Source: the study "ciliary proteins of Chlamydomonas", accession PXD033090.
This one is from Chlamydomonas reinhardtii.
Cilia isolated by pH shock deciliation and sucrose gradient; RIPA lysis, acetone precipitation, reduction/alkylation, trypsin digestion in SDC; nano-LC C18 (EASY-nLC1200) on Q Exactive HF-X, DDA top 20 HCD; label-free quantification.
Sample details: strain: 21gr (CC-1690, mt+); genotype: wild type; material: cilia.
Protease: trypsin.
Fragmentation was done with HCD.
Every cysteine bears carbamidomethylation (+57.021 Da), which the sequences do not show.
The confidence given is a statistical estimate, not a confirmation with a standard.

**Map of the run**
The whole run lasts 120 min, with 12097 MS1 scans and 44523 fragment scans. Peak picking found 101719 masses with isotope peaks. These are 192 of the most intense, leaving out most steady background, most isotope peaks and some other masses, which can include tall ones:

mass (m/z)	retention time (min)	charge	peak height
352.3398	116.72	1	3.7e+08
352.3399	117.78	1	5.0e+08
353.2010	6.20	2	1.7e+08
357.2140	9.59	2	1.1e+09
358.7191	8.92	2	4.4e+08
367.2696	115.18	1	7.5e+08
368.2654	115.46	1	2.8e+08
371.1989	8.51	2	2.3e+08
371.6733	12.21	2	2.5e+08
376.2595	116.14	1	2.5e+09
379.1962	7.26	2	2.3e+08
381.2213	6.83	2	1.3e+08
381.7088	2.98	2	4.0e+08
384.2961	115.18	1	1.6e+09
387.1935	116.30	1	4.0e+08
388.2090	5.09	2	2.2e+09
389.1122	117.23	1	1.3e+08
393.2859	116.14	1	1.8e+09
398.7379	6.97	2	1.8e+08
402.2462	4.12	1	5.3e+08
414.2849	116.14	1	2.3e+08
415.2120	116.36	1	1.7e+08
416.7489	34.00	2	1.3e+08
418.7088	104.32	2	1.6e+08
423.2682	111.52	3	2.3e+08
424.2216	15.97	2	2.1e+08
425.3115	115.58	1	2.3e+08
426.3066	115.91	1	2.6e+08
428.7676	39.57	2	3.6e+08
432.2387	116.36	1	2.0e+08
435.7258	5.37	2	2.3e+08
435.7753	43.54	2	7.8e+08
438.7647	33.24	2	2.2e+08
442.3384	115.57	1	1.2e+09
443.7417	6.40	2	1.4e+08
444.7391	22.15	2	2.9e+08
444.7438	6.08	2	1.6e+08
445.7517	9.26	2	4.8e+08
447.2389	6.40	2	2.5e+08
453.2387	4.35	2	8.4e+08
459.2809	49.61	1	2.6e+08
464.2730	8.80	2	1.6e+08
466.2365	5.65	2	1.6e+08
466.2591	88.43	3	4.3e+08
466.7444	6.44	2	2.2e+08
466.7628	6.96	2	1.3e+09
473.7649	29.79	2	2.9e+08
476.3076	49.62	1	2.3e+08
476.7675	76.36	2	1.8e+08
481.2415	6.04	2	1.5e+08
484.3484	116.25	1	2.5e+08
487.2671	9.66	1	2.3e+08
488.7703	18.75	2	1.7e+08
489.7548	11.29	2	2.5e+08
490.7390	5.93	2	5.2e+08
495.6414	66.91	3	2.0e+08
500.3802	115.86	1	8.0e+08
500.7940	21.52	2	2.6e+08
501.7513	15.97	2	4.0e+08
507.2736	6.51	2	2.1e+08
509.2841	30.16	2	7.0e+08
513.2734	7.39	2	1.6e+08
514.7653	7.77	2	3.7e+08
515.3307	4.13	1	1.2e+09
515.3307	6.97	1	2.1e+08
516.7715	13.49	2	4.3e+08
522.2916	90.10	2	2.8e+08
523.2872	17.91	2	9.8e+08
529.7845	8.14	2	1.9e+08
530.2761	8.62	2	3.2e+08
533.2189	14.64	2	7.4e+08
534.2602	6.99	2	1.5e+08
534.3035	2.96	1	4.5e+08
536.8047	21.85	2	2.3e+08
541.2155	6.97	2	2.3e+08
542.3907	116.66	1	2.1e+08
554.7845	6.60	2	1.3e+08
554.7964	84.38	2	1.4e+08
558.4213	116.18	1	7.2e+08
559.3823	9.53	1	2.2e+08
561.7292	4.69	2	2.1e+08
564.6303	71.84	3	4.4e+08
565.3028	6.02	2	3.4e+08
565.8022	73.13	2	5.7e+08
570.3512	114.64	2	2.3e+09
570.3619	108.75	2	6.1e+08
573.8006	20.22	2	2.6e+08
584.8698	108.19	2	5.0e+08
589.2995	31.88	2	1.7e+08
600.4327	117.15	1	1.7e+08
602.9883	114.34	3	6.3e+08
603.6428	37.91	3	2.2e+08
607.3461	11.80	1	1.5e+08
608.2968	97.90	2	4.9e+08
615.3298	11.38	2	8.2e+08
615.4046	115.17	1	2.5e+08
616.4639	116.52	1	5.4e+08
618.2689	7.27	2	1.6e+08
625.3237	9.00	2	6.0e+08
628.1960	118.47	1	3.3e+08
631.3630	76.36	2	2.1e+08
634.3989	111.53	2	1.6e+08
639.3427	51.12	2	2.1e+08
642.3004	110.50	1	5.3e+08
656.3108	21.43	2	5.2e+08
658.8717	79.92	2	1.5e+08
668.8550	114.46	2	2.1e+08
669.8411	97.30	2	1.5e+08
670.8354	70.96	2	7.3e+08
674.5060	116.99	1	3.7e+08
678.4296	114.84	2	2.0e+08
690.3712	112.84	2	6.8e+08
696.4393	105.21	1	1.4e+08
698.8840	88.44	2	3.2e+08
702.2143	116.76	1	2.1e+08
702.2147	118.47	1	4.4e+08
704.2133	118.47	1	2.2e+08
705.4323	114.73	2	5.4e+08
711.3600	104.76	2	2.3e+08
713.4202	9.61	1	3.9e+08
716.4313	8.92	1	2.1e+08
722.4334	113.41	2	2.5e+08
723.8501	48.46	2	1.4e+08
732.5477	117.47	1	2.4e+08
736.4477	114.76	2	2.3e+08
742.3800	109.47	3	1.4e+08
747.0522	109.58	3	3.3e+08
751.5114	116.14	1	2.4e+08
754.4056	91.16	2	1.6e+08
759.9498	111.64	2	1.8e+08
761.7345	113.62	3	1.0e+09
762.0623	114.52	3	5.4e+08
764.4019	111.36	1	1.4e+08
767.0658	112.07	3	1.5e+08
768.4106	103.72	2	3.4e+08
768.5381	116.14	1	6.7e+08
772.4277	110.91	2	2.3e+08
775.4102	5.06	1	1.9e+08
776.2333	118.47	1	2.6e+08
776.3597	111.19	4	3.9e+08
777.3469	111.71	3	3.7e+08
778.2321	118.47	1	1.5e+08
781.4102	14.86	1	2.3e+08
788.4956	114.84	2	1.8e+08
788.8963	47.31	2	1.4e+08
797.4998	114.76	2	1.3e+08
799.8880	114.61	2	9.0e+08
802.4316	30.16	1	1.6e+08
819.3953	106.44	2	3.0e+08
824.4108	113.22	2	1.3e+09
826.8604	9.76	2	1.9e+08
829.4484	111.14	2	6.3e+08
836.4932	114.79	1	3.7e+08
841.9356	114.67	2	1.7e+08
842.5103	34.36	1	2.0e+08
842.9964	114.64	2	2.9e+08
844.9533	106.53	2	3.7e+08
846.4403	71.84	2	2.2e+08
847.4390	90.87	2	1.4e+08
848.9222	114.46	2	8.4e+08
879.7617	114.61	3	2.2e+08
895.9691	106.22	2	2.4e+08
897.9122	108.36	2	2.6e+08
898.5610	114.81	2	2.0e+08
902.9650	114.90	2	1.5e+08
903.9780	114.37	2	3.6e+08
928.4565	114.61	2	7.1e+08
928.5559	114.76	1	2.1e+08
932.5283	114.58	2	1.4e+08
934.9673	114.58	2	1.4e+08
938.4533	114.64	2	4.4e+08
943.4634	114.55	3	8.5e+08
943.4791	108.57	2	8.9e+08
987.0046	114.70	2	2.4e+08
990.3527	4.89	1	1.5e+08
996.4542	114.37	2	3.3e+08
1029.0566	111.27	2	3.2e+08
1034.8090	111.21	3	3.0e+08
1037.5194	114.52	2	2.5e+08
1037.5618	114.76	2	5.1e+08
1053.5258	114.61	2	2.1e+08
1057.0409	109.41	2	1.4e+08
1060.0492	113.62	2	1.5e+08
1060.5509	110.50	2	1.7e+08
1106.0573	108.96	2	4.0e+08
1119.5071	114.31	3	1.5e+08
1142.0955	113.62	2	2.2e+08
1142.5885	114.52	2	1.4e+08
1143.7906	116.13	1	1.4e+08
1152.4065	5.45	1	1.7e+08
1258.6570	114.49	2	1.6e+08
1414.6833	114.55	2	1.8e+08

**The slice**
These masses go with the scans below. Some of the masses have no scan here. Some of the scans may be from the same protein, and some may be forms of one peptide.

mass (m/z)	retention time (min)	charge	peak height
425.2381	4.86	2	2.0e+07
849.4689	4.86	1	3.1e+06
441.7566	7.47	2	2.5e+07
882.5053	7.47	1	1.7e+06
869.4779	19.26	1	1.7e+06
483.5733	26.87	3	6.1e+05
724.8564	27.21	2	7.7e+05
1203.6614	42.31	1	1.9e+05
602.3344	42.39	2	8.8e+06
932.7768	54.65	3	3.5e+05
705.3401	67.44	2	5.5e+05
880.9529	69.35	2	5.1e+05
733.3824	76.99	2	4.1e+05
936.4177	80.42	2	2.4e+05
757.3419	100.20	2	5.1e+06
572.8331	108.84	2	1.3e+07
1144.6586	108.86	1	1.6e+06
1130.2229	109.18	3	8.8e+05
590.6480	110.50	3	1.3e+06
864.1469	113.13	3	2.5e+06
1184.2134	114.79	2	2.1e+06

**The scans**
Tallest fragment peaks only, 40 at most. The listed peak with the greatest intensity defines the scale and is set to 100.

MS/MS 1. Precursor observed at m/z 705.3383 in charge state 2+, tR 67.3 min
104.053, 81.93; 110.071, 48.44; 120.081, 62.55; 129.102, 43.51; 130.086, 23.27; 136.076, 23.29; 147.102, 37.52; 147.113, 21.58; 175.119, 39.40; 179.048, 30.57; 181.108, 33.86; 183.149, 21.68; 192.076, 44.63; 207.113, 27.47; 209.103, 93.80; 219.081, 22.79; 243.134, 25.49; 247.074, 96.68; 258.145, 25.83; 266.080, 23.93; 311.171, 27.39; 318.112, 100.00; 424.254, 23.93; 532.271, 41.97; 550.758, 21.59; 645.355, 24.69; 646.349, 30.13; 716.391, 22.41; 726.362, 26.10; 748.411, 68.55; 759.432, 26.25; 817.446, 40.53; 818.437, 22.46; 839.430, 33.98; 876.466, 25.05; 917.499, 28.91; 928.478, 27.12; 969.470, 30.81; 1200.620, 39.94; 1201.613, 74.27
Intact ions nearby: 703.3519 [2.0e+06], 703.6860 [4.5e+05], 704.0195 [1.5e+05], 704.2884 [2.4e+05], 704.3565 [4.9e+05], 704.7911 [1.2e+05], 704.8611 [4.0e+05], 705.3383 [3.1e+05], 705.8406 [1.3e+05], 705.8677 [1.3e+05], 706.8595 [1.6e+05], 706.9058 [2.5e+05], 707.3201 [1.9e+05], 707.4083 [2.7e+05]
Peptide: MDAFQTAIEQQK
Estimated confidence: 0.90
Source protein: Dynein regulatory complex protein 12 (CHLRE_03g156300v5, A0A2K3DW17)
Annotation: b3 (318.112) | b2 (247.074) | imm(M) (104.053) | imm(F) (120.081) | y1-H2O (129.102) | y4 (532.271) | y7 (817.446) | y8-NH3 (928.478) | y2-NH3 (258.145) | y5 (645.355) | y1-NH3 (130.086) | a2 (219.081) | y6 (716.391) | y1 (147.113)

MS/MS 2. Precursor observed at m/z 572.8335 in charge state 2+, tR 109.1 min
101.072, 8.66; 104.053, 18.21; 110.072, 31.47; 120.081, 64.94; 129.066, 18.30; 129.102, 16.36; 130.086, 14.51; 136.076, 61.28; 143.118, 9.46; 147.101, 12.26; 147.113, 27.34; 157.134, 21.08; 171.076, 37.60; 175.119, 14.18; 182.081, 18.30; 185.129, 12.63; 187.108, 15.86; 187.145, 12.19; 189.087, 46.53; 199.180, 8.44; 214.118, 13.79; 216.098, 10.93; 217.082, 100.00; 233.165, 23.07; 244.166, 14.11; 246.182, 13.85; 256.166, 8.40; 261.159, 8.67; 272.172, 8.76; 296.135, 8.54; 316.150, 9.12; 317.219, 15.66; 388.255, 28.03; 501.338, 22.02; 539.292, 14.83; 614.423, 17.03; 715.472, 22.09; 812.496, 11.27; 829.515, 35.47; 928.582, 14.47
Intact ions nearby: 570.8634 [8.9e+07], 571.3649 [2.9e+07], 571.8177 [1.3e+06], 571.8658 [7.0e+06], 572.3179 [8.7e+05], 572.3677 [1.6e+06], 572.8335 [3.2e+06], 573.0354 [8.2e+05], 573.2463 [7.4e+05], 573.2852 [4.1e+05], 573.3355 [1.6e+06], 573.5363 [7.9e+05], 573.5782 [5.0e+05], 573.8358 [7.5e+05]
Peptide: TDVNTLLAAVK
Estimated confidence: 0.99
Source protein: FAS1 domain-containing protein (CHLRE_12g492700v5, A0A2K3D1W1)
Annotation: b2 (217.082) | a2 (189.087) | y8 (829.515) | y4 (388.255) | y1 (147.113) | y7 (715.472) | y5 (501.338) | internal LA-CO (157.134) | y6 (614.423) | y1-H2O (129.102) | y3 (317.219) | y1-NH3 (130.086) | y9 (928.582) | y2 (246.182) | internal VN (214.118) | internal LA (185.129) | internal NT (216.098) | b3 (316.150) | internal LAA (256.166)

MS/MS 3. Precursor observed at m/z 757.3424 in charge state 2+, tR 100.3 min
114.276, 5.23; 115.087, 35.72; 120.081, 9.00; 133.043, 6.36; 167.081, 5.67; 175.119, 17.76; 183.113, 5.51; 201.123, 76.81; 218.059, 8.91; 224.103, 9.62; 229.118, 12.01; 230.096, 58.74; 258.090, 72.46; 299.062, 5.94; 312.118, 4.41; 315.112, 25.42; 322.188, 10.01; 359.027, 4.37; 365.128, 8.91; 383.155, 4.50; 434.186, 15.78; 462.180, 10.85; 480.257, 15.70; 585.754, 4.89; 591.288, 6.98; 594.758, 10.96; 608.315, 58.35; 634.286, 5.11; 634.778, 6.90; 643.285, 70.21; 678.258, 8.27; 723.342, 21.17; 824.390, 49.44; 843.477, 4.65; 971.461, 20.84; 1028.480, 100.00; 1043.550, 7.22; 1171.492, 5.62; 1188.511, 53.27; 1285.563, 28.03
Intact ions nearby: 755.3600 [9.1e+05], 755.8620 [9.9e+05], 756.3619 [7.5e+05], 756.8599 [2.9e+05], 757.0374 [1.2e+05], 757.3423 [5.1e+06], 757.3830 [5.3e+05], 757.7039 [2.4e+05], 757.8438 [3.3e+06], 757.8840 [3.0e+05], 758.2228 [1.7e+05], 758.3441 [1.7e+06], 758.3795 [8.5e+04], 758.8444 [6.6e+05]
Peptide: DLPCGFTDQGTFR
Estimated confidence: 0.99
Source protein: FAS1 domain-containing protein (CHLRE_12g492700v5, A0A2K3D1W1)
Annotation: y9 (1028.480) | a2 (201.123) | internal PC (258.090) | y11++ (643.285) | internal PC-CO (230.096) | y5 (608.315) | y10 (1188.511) | y7 (824.390) | y11 (1285.563) | internal PCG (315.112) | y6 (723.342) | y8 (971.461) | y1 (175.119) | y4 (480.257) | b2 (229.118) | y10++ (594.758) | internal PCGF (462.180) | y2 (322.188) | imm(F) (120.081) | internal CG (218.059) | internal CGF (365.128) | internal PCGFTD (678.258) | y5-NH3 (591.288) | y11-NH3++ (634.778) | imm(C(cam)) (133.043) | y10-NH3 (1171.492) | y11-H2O++ (634.286) | y10-H2O++ (585.754)

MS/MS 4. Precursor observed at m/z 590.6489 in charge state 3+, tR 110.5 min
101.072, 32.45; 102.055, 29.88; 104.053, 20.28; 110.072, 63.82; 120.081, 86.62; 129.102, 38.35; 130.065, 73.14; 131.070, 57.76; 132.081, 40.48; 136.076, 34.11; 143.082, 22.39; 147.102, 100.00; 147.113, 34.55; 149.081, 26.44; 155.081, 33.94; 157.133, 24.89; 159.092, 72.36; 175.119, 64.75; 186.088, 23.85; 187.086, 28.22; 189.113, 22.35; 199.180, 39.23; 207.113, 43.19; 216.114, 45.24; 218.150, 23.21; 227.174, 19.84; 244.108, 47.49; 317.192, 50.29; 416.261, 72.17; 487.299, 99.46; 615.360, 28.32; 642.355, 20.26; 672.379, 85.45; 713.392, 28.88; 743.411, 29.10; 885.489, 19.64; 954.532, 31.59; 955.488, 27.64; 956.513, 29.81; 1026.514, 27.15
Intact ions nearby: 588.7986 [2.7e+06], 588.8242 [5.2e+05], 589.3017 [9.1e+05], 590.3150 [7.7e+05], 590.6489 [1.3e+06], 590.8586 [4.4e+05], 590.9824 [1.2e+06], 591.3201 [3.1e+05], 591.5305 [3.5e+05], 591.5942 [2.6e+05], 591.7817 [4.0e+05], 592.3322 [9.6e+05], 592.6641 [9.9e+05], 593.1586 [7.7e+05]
Peptide: GWTALHFAAAAGQAVAAR as its M+1 isotope
Estimated confidence: 0.99
Source protein: Uncharacterized protein (CHLRE_16g654800v5, A0A2K3CT47)
Annotation: y5 (487.299) | imm(F) (120.081) | y7 (672.379) | imm(W) (159.092) | y4 (416.261) | y1 (175.119) | imm(H) (110.072) | y3 (317.192) | b2 (244.108) | a2 (216.114) | imm(Q) (101.072) | y8 (743.411) | y6 (615.360) | b10 (1026.514) | internal GQ (186.088) | internal AA (143.082) | y10 (885.489)

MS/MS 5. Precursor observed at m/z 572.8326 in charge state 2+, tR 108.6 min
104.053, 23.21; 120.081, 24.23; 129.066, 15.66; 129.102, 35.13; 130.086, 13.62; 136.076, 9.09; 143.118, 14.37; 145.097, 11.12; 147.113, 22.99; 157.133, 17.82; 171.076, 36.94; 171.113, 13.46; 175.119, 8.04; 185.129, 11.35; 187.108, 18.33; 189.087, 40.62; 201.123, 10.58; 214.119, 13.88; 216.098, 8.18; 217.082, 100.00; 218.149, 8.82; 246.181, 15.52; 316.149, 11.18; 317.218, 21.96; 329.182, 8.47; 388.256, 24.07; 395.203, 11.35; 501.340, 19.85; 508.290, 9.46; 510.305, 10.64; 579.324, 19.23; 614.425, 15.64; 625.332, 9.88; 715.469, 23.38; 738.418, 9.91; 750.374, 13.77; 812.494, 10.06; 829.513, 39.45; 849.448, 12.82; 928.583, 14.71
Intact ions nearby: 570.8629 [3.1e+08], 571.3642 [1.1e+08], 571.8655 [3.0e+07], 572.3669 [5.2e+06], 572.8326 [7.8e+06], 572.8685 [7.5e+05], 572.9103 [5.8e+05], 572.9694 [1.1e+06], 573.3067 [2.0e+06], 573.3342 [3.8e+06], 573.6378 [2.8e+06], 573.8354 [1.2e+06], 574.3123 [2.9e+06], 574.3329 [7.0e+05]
The same precursor as scan 2. Recurring here: that scan's y2, y3, y4, y5, y6, y7, y8 and y9.
Peptide: TDVNTLLAAVK
Estimated confidence: 0.99
Source protein: FAS1 domain-containing protein (CHLRE_12g492700v5, A0A2K3D1W1)
Annotation: b2 (217.082) | a2 (189.087) | y8 (829.513) | y1-H2O (129.102) | y4 (388.256) | y7 (715.469) | y1 (147.113) | y3 (317.218) | y5 (501.340) | internal LA-CO (157.133) | y6 (614.425) | y2 (246.181) | y9 (928.583) | internal AV-CO (143.118) | internal VN (214.119) | y1-NH3 (130.086) | internal AV (171.113) | internal LA (185.129) | b3 (316.149) | y8-NH3 (812.494) | internal NTL (329.182) | internal NT (216.098)

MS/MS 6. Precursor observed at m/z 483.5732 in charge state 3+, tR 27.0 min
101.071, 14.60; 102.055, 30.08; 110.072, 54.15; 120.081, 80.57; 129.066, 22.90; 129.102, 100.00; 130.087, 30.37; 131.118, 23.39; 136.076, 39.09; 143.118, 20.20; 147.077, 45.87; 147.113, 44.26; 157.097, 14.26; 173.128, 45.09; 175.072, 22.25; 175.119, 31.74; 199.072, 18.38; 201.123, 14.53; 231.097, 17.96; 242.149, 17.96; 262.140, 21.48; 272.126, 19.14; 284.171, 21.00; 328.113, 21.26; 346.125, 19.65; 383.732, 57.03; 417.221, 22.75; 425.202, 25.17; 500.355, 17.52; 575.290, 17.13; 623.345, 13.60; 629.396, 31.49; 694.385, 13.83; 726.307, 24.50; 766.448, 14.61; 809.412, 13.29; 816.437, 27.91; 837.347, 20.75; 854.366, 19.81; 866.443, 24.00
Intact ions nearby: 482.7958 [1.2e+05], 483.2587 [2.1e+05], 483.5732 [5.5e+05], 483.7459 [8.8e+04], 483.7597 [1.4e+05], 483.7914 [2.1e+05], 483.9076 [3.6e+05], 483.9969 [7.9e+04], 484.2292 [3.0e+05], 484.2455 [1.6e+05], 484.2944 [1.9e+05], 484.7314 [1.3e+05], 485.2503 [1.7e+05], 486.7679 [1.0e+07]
Peptide: SSDTEILQYQHK
Estimated confidence: 0.90
Source protein: Dynein regulatory complex protein 12 (CHLRE_03g156300v5, A0A2K3DW17)
Annotation: y1-H2O (129.102) | imm(H) (110.072) | a2 (147.077) | y1 (147.113) | imm(Y) (136.076) | y1-NH3 (130.087) | imm(E) (102.055) | y6 (816.437) | b2 (175.072) | internal DTE-H2O (328.113) | y2 (284.171) | internal DTE (346.125) | y4 (575.290) | imm(Q) (101.071)

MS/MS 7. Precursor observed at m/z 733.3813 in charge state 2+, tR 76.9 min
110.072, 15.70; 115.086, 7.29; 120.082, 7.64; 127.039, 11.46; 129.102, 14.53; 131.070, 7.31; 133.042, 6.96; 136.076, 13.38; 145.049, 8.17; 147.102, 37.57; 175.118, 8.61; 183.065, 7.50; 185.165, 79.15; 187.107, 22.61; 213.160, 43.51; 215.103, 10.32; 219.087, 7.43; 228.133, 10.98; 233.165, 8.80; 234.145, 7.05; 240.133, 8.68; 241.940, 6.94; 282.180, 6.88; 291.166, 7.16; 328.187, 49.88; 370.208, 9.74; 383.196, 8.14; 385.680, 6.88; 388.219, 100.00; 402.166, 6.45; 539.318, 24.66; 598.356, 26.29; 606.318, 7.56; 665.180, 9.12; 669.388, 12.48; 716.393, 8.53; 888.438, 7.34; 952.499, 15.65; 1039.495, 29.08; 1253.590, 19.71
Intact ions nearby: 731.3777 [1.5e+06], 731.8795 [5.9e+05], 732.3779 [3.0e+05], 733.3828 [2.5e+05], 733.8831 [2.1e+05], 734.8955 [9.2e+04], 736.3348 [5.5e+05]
Peptide: none found

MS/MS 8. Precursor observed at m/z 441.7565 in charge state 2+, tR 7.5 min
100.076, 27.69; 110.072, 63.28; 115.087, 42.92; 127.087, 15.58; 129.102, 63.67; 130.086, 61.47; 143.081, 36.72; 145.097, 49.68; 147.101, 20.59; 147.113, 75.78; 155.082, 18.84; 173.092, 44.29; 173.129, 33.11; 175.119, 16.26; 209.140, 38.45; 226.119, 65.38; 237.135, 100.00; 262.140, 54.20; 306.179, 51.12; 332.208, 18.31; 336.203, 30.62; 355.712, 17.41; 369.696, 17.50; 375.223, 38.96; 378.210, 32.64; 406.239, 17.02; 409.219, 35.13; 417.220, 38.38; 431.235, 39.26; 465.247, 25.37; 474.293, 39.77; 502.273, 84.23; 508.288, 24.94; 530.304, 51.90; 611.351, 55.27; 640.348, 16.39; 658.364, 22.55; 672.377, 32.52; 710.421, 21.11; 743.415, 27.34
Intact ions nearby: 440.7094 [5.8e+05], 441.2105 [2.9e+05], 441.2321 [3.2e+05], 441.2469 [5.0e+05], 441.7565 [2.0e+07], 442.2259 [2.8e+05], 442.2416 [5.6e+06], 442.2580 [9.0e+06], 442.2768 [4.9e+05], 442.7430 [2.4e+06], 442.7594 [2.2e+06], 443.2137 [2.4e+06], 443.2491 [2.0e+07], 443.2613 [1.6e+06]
Peptide: ATVHVIDK
Estimated confidence: 0.99
Source protein: FAS1 domain-containing protein (CHLRE_12g492700v5, A0A2K3D1W1)
Annotation: internal VH (237.135) | y1 (147.113) | y1-H2O (129.102) | imm(H) (110.072) | y1-NH3 (130.086) | y5 (611.351) | y2 (262.140) | y5++ (306.179) | a2 (145.097) | b2 (173.092) | y4 (474.293) | y3 (375.223) | internal VH-CO (209.140) | b4 (409.219) | internal VHV (336.203) | internal HVID (465.247) | b5 (508.288) | y6 (710.421) | b2-H2O (155.082) | y6++ (355.712) | y7++ (406.239)

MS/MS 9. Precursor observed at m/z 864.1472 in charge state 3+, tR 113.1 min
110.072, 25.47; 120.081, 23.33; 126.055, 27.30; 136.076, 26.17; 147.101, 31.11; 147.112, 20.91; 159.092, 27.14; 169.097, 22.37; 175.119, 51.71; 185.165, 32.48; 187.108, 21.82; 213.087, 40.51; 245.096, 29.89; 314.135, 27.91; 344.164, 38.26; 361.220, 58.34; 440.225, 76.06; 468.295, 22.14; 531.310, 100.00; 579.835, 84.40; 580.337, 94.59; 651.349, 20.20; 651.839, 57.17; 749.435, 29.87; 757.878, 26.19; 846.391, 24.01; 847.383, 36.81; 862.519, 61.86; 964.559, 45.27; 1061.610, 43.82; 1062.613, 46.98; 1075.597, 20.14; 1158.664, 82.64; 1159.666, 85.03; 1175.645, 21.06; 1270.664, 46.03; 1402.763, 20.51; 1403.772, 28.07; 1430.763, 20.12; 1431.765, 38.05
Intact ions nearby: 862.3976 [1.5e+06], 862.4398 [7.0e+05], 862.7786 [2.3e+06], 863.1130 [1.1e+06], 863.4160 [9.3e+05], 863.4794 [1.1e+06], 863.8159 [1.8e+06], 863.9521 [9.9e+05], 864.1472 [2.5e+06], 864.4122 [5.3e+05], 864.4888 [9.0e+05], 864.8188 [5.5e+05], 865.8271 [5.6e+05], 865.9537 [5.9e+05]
Peptide: RAPDPLVLPDTPSAPPPALSQPPVR as its M+2 isotope
Estimated confidence: 0.90
Source protein: Uncharacterized protein (CHLRE_16g654800v5, A0A2K3CT47)
Annotation: y10++ (531.310) | y11++ isotope (580.337) | y11 isotope (1159.666) | y11++ (579.835) | y11 (1158.664) | b4 (440.225) | b8 (862.519) | y1 (175.119) | y10 isotope (1062.613) | y9 (964.559) | y10 (1061.610) | b14 isotope (1431.765) | b7 (749.435) | a14 isotope (1403.772) | internal PDT (314.135) | y4 (468.295) | b11 (1175.645) | a14 (1402.763) | b14 (1430.763)

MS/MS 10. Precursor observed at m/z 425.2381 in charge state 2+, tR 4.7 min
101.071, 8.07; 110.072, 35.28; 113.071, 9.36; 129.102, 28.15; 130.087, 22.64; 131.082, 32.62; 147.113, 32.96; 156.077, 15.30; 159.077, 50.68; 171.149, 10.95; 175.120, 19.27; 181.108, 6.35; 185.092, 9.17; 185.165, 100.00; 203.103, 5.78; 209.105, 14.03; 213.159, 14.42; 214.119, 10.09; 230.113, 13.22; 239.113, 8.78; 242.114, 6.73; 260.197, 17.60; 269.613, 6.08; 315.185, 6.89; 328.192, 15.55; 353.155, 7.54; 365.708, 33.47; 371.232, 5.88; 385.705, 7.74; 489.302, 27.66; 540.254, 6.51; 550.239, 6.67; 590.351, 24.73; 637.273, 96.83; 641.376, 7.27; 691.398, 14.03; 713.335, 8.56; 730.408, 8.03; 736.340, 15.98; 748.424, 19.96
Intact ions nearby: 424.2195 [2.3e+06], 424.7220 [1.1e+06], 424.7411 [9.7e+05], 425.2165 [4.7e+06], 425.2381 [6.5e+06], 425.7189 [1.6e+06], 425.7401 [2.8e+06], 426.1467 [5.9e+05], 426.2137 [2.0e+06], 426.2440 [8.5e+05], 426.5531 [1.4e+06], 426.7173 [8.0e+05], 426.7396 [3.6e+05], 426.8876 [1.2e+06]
Peptide: TGTTTQLK
Estimated confidence: 0.99
Source protein: FAS1 domain-containing protein (CHLRE_12g492700v5, A0A2K3D1W1)
Annotation: b2 (159.077) | y7-H2O++ (365.708) | y1 (147.113) | a2 (131.082) | y1-H2O (129.102) | y4 (489.302) | y5 (590.351) | y1-NH3 (130.087) | y7 (748.424) | y2 (260.197) | y6 (691.398) | imm(Q) (101.071) | y7-H2O (730.408) | b3-H2O (242.114) | y3-NH3 (371.232)

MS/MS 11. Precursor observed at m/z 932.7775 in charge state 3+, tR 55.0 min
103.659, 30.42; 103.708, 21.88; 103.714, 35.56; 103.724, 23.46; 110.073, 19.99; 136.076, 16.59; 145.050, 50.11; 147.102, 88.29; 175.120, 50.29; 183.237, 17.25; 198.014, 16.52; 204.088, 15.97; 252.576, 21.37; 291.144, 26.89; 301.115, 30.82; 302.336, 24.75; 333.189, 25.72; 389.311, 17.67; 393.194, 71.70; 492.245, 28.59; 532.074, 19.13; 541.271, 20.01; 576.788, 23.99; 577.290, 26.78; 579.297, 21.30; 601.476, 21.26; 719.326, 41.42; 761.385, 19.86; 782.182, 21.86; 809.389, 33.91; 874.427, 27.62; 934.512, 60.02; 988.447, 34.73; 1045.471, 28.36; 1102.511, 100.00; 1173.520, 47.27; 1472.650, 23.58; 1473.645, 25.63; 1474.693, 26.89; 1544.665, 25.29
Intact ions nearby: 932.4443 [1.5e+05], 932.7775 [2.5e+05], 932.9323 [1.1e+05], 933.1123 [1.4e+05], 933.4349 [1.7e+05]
Peptide: AAGAATAADGPGAVAVAGGDAAGGGGGGGGGQQSAR as its M+1 isotope
Estimated confidence: 0.90
Source protein: Uncharacterized protein (CHLRE_16g654800v5, A0A2K3CT47)
Annotation: y14 (1102.511) | y1 (175.120) | y15 (1173.520) | y12 (988.447) | internal AGGD (301.115) | y13 (1045.471) | y10 (874.427) | y3 (333.189) | y19 (1473.645) | y20 (1544.665)

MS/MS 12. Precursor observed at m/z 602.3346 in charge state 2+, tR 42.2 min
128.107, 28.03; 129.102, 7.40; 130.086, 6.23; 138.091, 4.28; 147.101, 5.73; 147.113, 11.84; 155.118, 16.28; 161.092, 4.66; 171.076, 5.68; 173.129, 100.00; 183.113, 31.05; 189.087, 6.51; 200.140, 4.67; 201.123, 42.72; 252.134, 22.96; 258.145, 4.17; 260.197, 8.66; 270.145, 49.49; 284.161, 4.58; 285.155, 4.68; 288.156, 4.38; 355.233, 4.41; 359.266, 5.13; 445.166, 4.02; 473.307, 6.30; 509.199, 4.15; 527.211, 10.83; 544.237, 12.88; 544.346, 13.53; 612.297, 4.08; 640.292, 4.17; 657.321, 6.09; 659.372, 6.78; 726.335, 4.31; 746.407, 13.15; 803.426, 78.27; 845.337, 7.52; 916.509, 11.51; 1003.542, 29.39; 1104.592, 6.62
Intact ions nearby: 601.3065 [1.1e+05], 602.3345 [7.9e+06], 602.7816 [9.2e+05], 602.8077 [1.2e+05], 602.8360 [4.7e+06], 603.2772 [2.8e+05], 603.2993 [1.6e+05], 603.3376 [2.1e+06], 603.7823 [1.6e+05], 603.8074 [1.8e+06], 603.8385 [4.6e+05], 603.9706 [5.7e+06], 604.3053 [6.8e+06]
Peptide: VTSIGSDANVIK
Estimated confidence: 0.99
Source protein: FAS1 domain-containing protein (CHLRE_12g492700v5, A0A2K3D1W1)
Annotation: a2 (173.129) | y8 (803.426) | b3-H2O (270.145) | b2 (201.123) | b2-H2O (183.113) | y10 (1003.542) | y5 (544.346) | y7 (746.407) | y1 (147.113) | y9 (916.509) | y2 (260.197) | y1-H2O (129.102) | y6 (659.372) | y11 (1104.592) | internal TS (189.087) | y4 (473.307) | y1-NH3 (130.086) | internal TS-H2O (171.076) | y3 (359.266) | internal ANV (285.155) | internal TS-CO (161.092) | b3 (288.156) | internal SIG (258.145)

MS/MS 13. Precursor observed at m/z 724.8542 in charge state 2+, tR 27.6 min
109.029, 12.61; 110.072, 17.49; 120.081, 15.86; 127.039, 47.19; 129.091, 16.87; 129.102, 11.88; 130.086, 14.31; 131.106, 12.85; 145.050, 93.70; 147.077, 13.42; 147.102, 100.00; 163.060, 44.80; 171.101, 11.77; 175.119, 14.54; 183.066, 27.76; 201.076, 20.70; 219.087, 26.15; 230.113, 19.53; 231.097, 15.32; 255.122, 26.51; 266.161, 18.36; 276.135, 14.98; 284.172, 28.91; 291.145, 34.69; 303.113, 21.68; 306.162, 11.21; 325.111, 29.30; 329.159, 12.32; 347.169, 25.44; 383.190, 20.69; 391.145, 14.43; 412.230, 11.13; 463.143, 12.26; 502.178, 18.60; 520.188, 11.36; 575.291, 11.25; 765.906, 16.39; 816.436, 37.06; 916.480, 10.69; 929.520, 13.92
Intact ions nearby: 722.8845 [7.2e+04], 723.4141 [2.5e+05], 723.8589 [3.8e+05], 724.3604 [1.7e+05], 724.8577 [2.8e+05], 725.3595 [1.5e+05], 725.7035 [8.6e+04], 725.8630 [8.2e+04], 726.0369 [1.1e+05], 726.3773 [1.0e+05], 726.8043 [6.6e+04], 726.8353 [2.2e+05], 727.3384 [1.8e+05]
The same neutral mass as scan 6, at another charge. Shared peaks include scan 6's y2, y4 and y6.
Peptide: SSDTEILQYQHK
Estimated confidence: 0.99
Source protein: Dynein regulatory complex protein 12 (CHLRE_03g156300v5, A0A2K3DW17)
Annotation: y6 (816.436) | y2 (284.172) | b5-H2O (502.178) | y2-H2O (266.161) | imm(H) (110.072) | b4 (391.145) | y1-NH3 (130.086) | y7 (929.520) | a2 (147.077) | y1-H2O (129.102) | b5 (520.188) | y4 (575.291) | y3 (412.230)

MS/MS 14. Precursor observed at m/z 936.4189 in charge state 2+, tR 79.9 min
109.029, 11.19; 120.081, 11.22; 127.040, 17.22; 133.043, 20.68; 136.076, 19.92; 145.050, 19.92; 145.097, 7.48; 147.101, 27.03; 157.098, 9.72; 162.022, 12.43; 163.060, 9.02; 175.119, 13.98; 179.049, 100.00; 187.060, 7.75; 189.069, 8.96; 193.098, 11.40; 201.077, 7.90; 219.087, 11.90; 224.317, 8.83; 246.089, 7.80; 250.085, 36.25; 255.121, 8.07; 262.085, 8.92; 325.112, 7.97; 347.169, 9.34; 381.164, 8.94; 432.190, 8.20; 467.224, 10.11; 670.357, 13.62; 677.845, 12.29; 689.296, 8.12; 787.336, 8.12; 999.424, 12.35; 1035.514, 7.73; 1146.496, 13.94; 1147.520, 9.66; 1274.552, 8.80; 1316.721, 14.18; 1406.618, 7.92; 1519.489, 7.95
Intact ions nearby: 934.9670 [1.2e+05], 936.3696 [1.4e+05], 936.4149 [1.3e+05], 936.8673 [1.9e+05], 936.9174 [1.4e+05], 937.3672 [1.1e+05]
Peptide: SPGGPAMQFSGTASEYER
Estimated confidence: 0.90
Source protein: Uncharacterized protein (CHLRE_16g654800v5, A0A2K3CT47)
Annotation: imm(Y) (136.076) | y1 (175.119) | y10 (1146.496) | y9 (999.424) | imm(F) (120.081) | b6 (467.224) | a2 (157.098) | y11 (1274.552) | y14++ (787.336)

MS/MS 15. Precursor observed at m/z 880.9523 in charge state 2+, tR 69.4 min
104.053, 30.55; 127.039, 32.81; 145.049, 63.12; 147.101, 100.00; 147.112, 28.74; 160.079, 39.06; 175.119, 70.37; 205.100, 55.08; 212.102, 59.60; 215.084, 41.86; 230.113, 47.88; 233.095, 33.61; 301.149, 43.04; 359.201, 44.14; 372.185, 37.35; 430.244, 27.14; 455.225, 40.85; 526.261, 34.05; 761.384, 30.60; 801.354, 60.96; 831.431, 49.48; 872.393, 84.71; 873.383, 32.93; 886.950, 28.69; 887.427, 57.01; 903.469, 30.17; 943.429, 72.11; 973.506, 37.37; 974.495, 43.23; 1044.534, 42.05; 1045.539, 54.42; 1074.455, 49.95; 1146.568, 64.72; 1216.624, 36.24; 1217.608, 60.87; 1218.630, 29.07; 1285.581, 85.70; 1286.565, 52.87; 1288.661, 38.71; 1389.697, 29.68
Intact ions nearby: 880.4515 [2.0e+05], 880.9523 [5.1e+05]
Peptide: SAAAATAATAAAAATSAAPSR as its M+1 isotope
Estimated confidence: 0.99
Source protein: Uncharacterized protein (CHLRE_16g654800v5, A0A2K3CT47)
Annotation: y1 (175.119) | b3-H2O (212.102) | y12 isotope (1045.539) | y9 (831.431) | b3 (230.113) | y3 (359.201) | b4 (301.149) | y12 (1044.534) | b6-H2O (455.225) | y11 (973.506) | b5 (372.185) | y14 (1216.624) | b7-H2O (526.261) | y4 (430.244)

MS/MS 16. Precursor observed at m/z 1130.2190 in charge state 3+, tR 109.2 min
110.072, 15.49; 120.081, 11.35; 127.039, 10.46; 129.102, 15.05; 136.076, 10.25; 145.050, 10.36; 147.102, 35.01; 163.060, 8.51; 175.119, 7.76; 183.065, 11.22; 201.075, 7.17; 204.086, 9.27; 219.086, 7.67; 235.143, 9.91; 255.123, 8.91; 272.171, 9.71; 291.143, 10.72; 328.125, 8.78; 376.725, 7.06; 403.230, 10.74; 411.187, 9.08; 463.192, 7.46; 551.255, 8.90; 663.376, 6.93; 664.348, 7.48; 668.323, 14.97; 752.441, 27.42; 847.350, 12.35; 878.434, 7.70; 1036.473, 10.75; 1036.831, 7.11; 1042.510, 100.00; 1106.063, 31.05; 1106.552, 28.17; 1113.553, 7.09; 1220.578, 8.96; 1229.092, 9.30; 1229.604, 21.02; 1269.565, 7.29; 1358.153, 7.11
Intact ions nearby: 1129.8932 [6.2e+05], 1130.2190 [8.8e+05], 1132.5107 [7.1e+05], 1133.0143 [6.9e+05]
Peptide: unknown

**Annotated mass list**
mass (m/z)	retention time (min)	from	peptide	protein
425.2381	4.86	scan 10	TGTTTQLK	FAS1 domain-containing protein (A0A2K3D1W1)
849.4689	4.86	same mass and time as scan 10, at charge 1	TGTTTQLK	FAS1 domain-containing protein (A0A2K3D1W1)
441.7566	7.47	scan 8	ATVHVIDK	FAS1 domain-containing protein (A0A2K3D1W1)
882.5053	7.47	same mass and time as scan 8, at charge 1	ATVHVIDK	FAS1 domain-containing protein (A0A2K3D1W1)
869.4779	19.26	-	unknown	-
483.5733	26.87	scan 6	SSDTEILQYQHK	Dynein regulatory complex protein 12 (A0A2K3DW17)
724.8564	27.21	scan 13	SSDTEILQYQHK	Dynein regulatory complex protein 12 (A0A2K3DW17)
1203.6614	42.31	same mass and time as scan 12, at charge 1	VTSIGSDANVIK	FAS1 domain-containing protein (A0A2K3D1W1)
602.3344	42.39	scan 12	VTSIGSDANVIK	FAS1 domain-containing protein (A0A2K3D1W1)
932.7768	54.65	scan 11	AAGAATAADGPGAVAVAGGDAAGGGGGGGGGQQSAR as its M+1 isotope	Uncharacterized protein (A0A2K3CT47)
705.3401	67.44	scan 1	MDAFQTAIEQQK	Dynein regulatory complex protein 12 (A0A2K3DW17)
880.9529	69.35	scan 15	SAAAATAATAAAAATSAAPSR as its M+1 isotope	Uncharacterized protein (A0A2K3CT47)
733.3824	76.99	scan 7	unknown	-
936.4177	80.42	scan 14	SPGGPAMQFSGTASEYER	Uncharacterized protein (A0A2K3CT47)
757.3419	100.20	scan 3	DLPCGFTDQGTFR	FAS1 domain-containing protein (A0A2K3D1W1)
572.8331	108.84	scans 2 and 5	TDVNTLLAAVK	FAS1 domain-containing protein (A0A2K3D1W1)
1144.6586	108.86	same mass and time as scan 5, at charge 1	TDVNTLLAAVK	FAS1 domain-containing protein (A0A2K3D1W1)
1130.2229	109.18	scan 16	unknown	-
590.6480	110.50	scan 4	GWTALHFAAAAGQAVAAR as its M+1 isotope	Uncharacterized protein (A0A2K3CT47)
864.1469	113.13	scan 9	RAPDPLVLPDTPSAPPPALSQPPVR as its M+2 isotope	Uncharacterized protein (A0A2K3CT47)
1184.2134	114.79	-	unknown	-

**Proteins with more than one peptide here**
- Scans 1, 6 and 13: 2 peptides of Dynein regulatory complex protein 12 (CHLRE_03g156300v5, A0A2K3DW17). These scans cover residues 55-66 and 125-136 of its 167 residues.
- Scans 2, 3, 5, 8, 10 and 12: 5 peptides of FAS1 domain-containing protein (CHLRE_12g492700v5, A0A2K3D1W1). These scans cover residues 145-156, 308-328, 346-356 and 442-449 of its 521 residues.
- Scans 4, 9, 11, 14 and 15: 5 peptides of Uncharacterized protein (CHLRE_16g654800v5, A0A2K3CT47). These scans cover residues 29-46, 111-164 and 250-295 of its 3392 residues.